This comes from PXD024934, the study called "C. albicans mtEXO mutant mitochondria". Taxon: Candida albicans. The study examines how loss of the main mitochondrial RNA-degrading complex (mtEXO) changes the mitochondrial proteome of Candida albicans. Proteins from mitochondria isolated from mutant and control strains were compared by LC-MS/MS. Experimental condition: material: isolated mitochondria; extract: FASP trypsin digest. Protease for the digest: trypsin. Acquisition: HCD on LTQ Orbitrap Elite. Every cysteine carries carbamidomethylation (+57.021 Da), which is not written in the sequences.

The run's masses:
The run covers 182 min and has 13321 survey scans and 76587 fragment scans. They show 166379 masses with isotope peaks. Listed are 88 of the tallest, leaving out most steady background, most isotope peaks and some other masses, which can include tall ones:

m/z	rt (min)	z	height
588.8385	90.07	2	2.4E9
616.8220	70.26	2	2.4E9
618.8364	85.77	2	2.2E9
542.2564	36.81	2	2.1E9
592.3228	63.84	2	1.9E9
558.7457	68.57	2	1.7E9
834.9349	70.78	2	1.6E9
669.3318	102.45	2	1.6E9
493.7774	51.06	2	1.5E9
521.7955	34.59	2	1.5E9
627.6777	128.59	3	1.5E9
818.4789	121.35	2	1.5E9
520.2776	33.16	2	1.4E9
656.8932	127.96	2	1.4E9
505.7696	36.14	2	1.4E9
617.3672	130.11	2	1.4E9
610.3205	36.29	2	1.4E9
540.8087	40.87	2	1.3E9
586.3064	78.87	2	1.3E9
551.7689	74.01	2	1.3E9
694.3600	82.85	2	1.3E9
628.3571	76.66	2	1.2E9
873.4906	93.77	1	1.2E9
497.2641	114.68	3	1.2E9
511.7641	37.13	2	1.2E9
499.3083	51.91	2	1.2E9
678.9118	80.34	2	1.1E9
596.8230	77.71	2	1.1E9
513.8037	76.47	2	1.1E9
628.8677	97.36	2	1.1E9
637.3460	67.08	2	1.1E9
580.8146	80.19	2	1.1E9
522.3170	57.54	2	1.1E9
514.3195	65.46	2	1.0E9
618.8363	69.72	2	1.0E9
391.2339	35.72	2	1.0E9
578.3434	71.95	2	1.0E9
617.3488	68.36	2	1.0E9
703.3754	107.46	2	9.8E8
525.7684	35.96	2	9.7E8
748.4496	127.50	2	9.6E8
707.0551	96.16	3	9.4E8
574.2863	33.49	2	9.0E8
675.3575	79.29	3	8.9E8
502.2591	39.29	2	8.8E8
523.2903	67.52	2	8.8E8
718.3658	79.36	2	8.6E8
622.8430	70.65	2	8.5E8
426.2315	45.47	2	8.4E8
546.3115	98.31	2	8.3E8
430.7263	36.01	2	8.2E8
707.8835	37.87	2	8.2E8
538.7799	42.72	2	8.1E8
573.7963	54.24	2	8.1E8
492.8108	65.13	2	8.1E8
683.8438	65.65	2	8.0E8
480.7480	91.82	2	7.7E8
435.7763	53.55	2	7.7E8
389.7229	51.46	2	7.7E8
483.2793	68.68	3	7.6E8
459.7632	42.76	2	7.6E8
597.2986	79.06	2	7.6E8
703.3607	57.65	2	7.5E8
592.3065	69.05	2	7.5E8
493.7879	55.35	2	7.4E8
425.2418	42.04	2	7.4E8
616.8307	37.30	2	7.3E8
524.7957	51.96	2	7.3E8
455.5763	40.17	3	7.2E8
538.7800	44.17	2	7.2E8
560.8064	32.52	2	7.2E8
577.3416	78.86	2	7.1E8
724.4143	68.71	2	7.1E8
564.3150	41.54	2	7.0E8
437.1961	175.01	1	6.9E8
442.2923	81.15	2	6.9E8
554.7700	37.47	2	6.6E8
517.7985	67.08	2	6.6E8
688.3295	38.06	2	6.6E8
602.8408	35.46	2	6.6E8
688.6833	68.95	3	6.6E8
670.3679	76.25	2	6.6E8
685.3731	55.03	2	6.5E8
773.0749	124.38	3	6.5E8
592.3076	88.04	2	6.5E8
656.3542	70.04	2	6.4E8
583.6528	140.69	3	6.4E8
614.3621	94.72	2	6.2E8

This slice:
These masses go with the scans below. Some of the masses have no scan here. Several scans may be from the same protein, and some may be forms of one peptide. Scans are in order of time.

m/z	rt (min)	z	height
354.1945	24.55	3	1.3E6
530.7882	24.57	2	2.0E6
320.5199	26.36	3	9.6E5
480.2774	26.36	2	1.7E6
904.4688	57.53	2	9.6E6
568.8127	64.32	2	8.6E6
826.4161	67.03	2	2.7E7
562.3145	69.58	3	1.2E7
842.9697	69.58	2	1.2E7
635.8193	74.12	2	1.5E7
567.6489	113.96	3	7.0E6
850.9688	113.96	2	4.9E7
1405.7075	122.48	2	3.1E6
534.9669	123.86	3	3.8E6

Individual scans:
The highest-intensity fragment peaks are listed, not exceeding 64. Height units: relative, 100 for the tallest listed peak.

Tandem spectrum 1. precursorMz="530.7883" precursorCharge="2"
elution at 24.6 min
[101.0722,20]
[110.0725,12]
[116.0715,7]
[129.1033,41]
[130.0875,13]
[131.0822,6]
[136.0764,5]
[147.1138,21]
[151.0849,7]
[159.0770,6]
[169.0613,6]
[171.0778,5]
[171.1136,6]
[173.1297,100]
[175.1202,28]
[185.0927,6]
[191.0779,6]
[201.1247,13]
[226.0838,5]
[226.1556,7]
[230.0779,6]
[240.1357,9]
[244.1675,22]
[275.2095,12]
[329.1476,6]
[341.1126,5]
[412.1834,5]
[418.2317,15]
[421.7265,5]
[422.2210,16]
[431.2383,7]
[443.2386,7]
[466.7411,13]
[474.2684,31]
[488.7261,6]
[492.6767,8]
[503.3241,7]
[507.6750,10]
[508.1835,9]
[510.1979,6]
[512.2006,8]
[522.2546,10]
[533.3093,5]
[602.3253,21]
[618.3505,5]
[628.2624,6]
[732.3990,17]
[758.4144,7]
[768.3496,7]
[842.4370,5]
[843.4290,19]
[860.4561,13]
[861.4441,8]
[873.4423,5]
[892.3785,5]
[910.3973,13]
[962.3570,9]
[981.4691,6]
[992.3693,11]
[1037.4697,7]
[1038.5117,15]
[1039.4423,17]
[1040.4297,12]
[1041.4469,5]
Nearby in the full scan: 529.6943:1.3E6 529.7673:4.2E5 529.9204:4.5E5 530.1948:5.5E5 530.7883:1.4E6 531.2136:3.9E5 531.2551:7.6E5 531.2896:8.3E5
Leading candidate: SLQNDVEKK
Match probability: 99%
Peak annotations: {"101.0722": "Q immonium", "129.1033": "y1-H2O", "130.0875": "y1-NH3", "147.1138": "y1", "173.1297": "a2", "201.1247": "b2", "275.2095": "y2", "329.1476": "NDV internal", "421.7265": "y7-H2O^2", "422.2210": "y7-NH3^2", "503.3241": "y4", "618.3505": "y5", "732.3990": "y6", "842.4370": "y7-H2O", "843.4290": "y7-NH3", "860.4561": "y7"}

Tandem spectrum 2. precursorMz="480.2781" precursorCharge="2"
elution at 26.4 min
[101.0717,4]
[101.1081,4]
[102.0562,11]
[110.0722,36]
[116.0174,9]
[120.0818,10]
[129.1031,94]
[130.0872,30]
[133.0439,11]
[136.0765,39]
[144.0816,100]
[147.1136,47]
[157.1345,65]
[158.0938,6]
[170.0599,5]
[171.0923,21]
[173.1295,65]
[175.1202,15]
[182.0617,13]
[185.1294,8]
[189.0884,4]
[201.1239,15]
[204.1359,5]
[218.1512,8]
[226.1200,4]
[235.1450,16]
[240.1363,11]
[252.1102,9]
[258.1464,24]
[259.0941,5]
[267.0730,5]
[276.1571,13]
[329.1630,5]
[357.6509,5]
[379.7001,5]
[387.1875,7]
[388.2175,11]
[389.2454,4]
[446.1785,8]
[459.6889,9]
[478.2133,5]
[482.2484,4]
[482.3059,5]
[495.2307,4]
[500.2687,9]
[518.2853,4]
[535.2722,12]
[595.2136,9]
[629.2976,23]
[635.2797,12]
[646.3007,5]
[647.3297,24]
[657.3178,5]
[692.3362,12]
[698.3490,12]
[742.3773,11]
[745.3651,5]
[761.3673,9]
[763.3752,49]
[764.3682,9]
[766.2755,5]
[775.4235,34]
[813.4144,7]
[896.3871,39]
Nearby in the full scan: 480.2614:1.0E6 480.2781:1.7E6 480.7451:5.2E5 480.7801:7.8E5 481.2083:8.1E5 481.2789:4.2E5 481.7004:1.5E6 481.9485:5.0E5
Leading candidate: AIKEEIEK
Match probability: 99%
Peak annotations: {"101.1081": "K immonium", "102.0562": "E immonium", "129.1031": "y1-H2O", "130.0872": "y1-NH3", "147.1136": "y1", "157.1345": "a2", "185.1294": "b2", "258.1464": "y2-H2O", "276.1571": "y2", "379.7001": "y6-NH3^2", "387.1875": "KEE internal", "388.2175": "y6^2", "389.2454": "y3", "518.2853": "y4", "647.3297": "y5", "775.4235": "y6"}

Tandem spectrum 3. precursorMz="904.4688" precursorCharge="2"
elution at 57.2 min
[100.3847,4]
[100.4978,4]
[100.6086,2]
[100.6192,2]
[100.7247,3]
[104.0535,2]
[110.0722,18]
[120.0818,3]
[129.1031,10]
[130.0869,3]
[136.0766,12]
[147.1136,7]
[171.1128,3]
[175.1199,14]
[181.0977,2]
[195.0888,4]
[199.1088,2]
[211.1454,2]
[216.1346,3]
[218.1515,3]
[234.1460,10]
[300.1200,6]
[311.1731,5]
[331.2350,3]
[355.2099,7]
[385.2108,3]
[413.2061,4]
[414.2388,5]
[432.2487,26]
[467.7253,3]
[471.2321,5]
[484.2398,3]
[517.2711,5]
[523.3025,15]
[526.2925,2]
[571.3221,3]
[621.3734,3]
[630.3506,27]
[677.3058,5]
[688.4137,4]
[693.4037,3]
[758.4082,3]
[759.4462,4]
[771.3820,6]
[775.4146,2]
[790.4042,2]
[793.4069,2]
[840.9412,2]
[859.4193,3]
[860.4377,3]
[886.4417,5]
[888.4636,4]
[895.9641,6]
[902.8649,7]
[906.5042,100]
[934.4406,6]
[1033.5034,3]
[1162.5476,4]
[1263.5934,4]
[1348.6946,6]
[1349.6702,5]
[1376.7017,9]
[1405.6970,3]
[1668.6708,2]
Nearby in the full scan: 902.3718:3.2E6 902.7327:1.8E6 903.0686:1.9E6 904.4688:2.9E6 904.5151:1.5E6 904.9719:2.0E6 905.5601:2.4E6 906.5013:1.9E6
Leading candidate: RAQDTAQYVETLPTSK
Match probability: 99%
Peak annotations: {"129.1031": "y1-H2O", "130.0869": "y1-NH3", "136.0766": "Y immonium", "147.1136": "y1", "216.1346": "y2-H2O", "234.1460": "y2", "414.2388": "y4-H2O", "432.2487": "y4", "467.7253": "b8^2", "471.2321": "b4", "758.4082": "y7-NH3", "771.3820": "b7", "775.4146": "y7", "895.9641": "precursor-NH3^2", "934.4406": "b8", "1033.5034": "b9", "1162.5476": "b10", "1263.5934": "b11", "1348.6946": "a12", "1376.7017": "b12"}

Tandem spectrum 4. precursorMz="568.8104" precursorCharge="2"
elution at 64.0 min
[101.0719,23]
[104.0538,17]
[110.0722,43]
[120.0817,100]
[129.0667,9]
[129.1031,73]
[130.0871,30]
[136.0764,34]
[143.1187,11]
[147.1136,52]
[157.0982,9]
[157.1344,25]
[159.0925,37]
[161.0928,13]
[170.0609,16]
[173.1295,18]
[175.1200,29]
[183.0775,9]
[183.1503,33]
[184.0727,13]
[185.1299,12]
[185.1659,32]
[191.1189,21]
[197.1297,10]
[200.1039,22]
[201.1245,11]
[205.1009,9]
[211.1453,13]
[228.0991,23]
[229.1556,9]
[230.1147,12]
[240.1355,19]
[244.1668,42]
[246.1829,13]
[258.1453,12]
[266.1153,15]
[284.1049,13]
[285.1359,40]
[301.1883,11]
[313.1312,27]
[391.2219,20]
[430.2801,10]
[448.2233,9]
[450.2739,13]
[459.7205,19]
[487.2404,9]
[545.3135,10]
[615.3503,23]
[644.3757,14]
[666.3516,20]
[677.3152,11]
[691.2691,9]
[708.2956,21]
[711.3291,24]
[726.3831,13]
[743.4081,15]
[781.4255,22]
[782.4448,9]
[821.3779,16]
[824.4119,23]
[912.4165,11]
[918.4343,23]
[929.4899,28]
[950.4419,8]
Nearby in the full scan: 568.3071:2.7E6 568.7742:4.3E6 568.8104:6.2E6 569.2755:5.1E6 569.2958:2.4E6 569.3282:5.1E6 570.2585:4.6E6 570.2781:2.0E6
Leading candidate: KLNDGIAFMK
Match probability: 90%
Peak annotations: {"104.0538": "M immonium", "120.0817": "F immonium", "129.1031": "y1-H2O", "130.0871": "y1-NH3", "147.1136": "y1", "448.2233": "y8^2", "487.2404": "b9-NH3^2", "666.3516": "y6"}

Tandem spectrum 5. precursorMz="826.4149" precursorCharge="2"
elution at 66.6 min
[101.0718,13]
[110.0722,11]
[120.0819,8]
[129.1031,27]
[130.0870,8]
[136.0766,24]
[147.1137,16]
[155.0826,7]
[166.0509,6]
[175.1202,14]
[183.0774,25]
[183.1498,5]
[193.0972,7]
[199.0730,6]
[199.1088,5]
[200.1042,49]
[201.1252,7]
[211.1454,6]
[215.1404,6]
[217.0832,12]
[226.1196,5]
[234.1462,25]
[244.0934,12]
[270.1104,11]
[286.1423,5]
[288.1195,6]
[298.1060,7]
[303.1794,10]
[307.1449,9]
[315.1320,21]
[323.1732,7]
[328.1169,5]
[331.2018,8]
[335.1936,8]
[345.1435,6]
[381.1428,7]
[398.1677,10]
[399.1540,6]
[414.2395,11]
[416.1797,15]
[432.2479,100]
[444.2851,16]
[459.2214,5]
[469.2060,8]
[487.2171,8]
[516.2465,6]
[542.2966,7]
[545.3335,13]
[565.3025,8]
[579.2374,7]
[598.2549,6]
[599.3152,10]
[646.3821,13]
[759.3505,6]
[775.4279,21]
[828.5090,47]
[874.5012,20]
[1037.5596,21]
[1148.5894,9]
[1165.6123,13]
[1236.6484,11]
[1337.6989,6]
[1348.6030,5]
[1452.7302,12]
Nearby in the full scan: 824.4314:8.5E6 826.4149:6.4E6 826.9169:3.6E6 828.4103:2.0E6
Against scan 3, this peptide measures about 156.11 Da lighter. Recurring here: scan 3's y1, y2, y4 and y7. Moved by the same mass: scan 3's b4 to 315.1320 (b3 here).
Leading candidate: AQDTAQYVETLPTSK
Match probability: 99%
Peak annotations: {"101.0718": "Q immonium", "129.1031": "y1-H2O", "130.0870": "y1-NH3", "136.0766": "Y immonium", "147.1137": "y1", "183.0774": "b2-NH3", "183.1498": "LP-CO internal", "199.0730": "DT-H2O internal", "199.1088": "PT internal", "200.1042": "b2", "211.1454": "LP internal", "215.1404": "TL internal", "217.0832": "DT internal", "234.1462": "y2", "244.0934": "QD internal", "270.1104": "DTA-H2O internal", "286.1423": "PTS internal", "288.1195": "DTA internal", "298.1060": "b3-NH3", "315.1320": "b3", "335.1936": "y3", "345.1435": "QDT internal", "398.1677": "b4-H2O", "399.1540": "b4-NH3", "414.2395": "y4-H2O", "416.1797": "b4", "432.2479": "y4", "459.2214": "a5", "469.2060": "b5-H2O", "487.2171": "b5", "545.3335": "y5", "598.2549": "b6-NH3", "646.3821": "y6", "775.4279": "y7", "874.5012": "y8", "1037.5596": "y9", "1148.5894": "y10-NH3", "1165.6123": "y10", "1236.6484": "y11", "1337.6989": "y12", "1452.7302": "y13"}

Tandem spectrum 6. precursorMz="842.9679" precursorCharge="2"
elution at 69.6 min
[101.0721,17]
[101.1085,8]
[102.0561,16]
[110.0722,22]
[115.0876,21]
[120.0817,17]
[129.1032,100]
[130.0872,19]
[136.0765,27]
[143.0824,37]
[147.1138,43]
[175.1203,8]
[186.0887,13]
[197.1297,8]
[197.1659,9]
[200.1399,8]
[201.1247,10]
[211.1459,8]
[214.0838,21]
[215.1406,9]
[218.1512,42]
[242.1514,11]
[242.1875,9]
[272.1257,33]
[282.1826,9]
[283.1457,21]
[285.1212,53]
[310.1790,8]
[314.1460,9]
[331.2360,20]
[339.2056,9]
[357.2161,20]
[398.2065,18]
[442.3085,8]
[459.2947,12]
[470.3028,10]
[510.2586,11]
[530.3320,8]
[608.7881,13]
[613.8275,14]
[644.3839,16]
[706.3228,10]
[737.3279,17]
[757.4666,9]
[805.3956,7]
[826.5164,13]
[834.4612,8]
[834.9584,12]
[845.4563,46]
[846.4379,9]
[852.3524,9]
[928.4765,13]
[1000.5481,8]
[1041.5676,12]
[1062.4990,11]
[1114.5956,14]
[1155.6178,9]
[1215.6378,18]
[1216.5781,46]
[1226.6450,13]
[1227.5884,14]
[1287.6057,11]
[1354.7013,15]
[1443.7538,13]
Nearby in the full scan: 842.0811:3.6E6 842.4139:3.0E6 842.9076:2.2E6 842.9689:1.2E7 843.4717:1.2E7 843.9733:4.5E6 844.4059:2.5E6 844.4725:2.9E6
Leading candidate: KLDLTNNEINAQIAK
Match probability: 99%
Peak annotations: {"101.0721": "Q immonium", "101.1085": "a1", "102.0561": "E immonium", "129.1032": "y1-H2O", "130.0872": "y1-NH3", "147.1138": "y1", "200.1399": "y2-H2O", "201.1247": "y2-NH3", "218.1512": "y2", "242.1875": "b2", "314.1460": "NAQ internal", "331.2360": "y3", "339.2056": "b3-H2O", "357.2161": "b3", "442.3085": "a4", "459.2947": "y4", "470.3028": "b4", "530.3320": "y5", "613.8275": "b11^2", "644.3839": "y6", "757.4666": "y7", "834.4612": "precursor-NH3^2", "834.9584": "precursor-NH3^2 iso1", "928.4765": "b8", "1000.5481": "y9", "1041.5676": "b9", "1114.5956": "y10", "1155.6178": "b10", "1215.6378": "y11", "1226.6450": "b11", "1354.7013": "b12", "1443.7538": "y13"}

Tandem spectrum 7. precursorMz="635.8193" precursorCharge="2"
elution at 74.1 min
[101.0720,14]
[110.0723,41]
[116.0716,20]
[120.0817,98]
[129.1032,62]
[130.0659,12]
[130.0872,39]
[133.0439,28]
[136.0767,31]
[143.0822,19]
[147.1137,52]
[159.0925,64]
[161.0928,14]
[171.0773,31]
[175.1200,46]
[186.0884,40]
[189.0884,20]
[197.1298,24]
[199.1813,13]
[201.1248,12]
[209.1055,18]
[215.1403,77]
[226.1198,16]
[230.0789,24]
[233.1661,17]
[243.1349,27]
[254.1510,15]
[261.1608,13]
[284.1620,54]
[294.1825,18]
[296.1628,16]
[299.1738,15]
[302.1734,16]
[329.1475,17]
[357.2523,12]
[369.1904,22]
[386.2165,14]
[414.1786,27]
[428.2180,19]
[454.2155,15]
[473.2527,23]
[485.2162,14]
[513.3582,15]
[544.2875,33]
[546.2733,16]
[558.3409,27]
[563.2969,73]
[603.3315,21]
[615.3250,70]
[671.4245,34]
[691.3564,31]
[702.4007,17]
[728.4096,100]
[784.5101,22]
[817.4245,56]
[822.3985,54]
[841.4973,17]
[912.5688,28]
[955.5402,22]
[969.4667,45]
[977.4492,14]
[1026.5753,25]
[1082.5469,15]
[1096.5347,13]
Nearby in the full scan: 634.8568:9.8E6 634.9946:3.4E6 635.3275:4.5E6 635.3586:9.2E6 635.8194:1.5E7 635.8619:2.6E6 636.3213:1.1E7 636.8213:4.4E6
Leading candidate: STLFMQPQYR
Match probability: 99%
Peak annotations: {"101.0720": "Q immonium", "120.0817": "F immonium", "136.0767": "Y immonium", "161.0928": "a2", "171.0773": "b2-H2O", "175.1200": "y1", "189.0884": "b2", "284.1620": "b3-H2O", "302.1734": "b3", "546.2733": "y4-NH3", "563.2969": "y4", "691.3564": "y5", "822.3985": "y6", "969.4667": "y7", "1082.5469": "y8"}
Further peaks fit a co-eluting peptide: EIANILAASPNR (2+, m/z 634.85): b2 243.1349, y3 386.2165, b4 428.2180, y4 473.2527, y5 544.2875, y6 615.3250, y7 728.4096, y8 841.4973, y9 955.5402, y10 1026.5753

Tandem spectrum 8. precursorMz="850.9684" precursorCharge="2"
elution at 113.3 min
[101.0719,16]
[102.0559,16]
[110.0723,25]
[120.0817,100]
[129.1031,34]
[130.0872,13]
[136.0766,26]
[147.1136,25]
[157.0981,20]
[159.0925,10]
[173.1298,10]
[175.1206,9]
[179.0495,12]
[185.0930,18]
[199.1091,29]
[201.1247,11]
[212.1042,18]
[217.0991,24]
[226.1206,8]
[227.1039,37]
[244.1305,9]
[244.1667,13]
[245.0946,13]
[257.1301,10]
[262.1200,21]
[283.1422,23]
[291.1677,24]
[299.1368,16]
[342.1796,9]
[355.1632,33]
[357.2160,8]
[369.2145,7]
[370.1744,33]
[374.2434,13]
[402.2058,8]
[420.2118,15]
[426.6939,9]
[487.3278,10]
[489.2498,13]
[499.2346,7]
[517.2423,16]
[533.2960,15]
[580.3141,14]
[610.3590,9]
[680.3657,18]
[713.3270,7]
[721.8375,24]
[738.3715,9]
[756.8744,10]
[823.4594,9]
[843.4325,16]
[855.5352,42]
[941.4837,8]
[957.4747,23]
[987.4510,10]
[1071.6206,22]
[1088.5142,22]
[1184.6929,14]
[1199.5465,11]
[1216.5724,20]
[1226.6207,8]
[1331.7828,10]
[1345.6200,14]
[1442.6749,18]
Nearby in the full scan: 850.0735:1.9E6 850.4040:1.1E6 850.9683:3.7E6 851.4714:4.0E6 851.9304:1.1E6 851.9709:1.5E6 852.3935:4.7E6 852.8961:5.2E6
Leading candidate: SPNAFLSEPGTLIQVK
Match probability: 99%
Peak annotations: {"101.0719": "Q immonium", "102.0559": "E immonium", "120.0817": "F immonium", "129.1031": "y1-H2O", "130.0872": "y1-NH3", "147.1136": "y1", "157.0981": "a2", "185.0930": "b2", "283.1422": "PNA internal", "299.1368": "b3", "342.1796": "a4", "357.2160": "y3-NH3", "369.2145": "PGTL internal", "370.1744": "b4", "374.2434": "y3", "487.3278": "y4", "489.2498": "a5", "499.2346": "b5-H2O", "517.2423": "b5", "610.3590": "PGTLIQ internal", "855.5352": "y8", "1071.6206": "y10", "1184.6929": "y11"}

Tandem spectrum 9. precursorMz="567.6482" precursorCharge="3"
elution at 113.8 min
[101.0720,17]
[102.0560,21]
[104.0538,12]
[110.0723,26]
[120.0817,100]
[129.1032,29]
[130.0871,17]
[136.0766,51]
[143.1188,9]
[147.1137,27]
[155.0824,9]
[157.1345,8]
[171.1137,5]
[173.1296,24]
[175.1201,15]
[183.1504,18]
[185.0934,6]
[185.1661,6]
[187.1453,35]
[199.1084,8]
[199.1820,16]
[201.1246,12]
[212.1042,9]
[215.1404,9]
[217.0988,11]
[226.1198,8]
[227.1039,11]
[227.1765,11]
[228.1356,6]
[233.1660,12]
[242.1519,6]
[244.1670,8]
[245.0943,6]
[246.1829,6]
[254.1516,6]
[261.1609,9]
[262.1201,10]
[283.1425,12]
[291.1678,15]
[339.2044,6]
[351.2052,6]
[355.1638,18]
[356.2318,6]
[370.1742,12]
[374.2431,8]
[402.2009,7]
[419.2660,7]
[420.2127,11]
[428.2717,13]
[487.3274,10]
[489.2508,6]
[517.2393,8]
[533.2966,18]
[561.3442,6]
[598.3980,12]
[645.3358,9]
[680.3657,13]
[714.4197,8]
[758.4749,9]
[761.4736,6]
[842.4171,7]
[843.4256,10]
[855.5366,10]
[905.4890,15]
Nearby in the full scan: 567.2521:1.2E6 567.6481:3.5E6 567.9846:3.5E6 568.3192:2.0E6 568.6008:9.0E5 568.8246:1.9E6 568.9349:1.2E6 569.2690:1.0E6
Same neutral mass as scan 8, at another charge. Shared peaks include that scan's b2, b4, b5, y1, y3, y4 and y8.
Leading candidate: SPNAFLSEPGTLIQVK
Match probability: 99%
Peak annotations: {"101.0720": "Q immonium", "102.0560": "E immonium", "120.0817": "F immonium", "129.1032": "y1-H2O", "130.0871": "y1-NH3", "147.1137": "y1", "185.0934": "b2", "244.1670": "y4^2", "246.1829": "y2", "283.1425": "PNA internal", "356.2318": "y3-H2O", "370.1742": "b4", "374.2431": "y3", "419.2660": "y8-H2O^2", "428.2717": "y8^2", "487.3274": "y4", "489.2508": "a5", "517.2393": "b5", "758.4749": "y7", "855.5366": "y8"}
Further peaks fit a co-eluting peptide: FNPEQMNYFLEGSK (3+, m/z 568.60): b2 262.1201, y3 291.1678, y4 420.2127, y5 533.2966, y6 680.3657, y7 843.4256

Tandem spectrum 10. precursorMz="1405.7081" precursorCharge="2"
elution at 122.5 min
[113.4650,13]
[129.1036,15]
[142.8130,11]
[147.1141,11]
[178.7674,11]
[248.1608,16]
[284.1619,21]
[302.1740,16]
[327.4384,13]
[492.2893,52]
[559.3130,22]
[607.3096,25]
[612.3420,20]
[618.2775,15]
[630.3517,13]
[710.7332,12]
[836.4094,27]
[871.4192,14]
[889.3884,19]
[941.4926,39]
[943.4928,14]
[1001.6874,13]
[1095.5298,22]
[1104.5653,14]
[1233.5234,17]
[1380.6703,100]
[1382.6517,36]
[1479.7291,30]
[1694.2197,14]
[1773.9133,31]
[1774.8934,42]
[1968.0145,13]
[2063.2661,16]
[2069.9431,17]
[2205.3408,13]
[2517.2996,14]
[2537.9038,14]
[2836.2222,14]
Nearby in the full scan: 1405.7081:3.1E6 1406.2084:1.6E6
Leading candidate: STLINTLCGGNSIVPTSSTATQDPFTK
Match probability: 90%
Peak annotations: {"129.1036": "y1-H2O", "147.1141": "y1", "248.1608": "y2", "284.1619": "b3-H2O", "302.1740": "b3", "492.2893": "y4", "607.3096": "y5", "612.3420": "b6-H2O", "630.3517": "b6", "836.4094": "y7", "1095.5298": "y10", "1380.6703": "y13", "1479.7291": "y14"}

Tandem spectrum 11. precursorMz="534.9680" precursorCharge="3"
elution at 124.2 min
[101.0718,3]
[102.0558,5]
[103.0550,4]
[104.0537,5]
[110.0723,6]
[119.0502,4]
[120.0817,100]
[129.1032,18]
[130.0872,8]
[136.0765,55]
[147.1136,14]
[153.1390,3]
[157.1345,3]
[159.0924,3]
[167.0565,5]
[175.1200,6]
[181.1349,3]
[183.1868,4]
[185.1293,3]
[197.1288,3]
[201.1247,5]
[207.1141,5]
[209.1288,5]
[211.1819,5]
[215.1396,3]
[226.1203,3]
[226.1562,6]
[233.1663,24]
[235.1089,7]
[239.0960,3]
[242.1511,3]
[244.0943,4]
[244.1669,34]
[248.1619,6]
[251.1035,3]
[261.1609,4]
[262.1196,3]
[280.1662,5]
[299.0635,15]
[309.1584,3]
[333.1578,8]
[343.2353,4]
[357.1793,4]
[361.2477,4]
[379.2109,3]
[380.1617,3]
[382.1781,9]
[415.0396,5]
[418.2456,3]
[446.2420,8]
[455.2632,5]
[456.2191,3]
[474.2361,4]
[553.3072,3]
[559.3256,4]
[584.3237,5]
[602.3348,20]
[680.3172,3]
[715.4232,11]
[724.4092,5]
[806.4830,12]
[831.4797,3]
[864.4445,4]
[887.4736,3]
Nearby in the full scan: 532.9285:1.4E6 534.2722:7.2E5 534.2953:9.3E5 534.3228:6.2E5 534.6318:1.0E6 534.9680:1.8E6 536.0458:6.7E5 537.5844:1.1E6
Leading candidate: KPAGTFIYSFFVPK picked at isotope +1
Match probability: 99%
Peak annotations: {"120.0817": "F immonium", "129.1032": "y1-H2O", "130.0872": "y1-NH3", "136.0765": "Y immonium", "147.1136": "y1", "197.1288": "VP internal", "207.1141": "SF-CO internal", "209.1288": "b2-NH3", "226.1203": "PAG internal", "226.1562": "b2", "233.1663": "FI-CO internal", "235.1089": "SF internal", "244.1669": "y2", "251.1035": "YS internal", "261.1609": "FI internal", "280.1662": "b3-NH3", "343.2353": "y3", "382.1781": "SFF internal", "455.2632": "b5", "474.2361": "PAGTF internal", "584.3237": "b6-H2O", "602.3348": "b6", "715.4232": "b7", "724.4092": "y6", "887.4736": "y7"}

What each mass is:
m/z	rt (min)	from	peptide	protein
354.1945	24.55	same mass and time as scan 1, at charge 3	SLQNDVEKK	HotDog ACOT-type domain-containing protein (Q5A5V8)
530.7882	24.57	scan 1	SLQNDVEKK	HotDog ACOT-type domain-containing protein (Q5A5V8)
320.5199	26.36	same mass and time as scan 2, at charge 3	AIKEEIEK	BFR1
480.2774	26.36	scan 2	AIKEEIEK	BFR1
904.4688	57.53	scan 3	RAQDTAQYVETLPTSK	HotDog ACOT-type domain-containing protein (Q5A5V8)
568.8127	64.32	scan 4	KLNDGIAFMK	HotDog ACOT-type domain-containing protein (Q5A5V8)
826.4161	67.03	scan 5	AQDTAQYVETLPTSK	HotDog ACOT-type domain-containing protein (Q5A5V8)
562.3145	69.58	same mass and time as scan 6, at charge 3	KLDLTNNEINAQIAK	BFR1
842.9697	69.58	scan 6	KLDLTNNEINAQIAK	BFR1
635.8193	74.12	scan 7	STLFMQPQYR	HotDog ACOT-type domain-containing protein (Q5A5V8)
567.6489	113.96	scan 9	SPNAFLSEPGTLIQVK	HotDog ACOT-type domain-containing protein (Q5A5V8)
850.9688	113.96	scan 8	SPNAFLSEPGTLIQVK	HotDog ACOT-type domain-containing protein (Q5A5V8)
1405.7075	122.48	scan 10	STLINTLCGGNSIVPTSSTATQDPFTK	CDC11
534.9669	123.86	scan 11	KPAGTFIYSFFVPK picked at isotope +1	HotDog ACOT-type domain-containing protein (Q5A5V8)

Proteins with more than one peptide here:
- Scans 1, 3, 4, 5, 7, 8, 9 and 11: 7 peptides of HotDog ACOT-type domain-containing protein (CAALFM_C404160WA, Q5A5V8). These scans cover residues 299-316, 322-331, 424-439, 453-466 and 492-507 of its 507 residues.
- Scans 2 and 6: 2 peptides of Bfr1p (BFR1, Q5AMT7). These scans cover residues 27-34 and 41-55 of its 462 residues.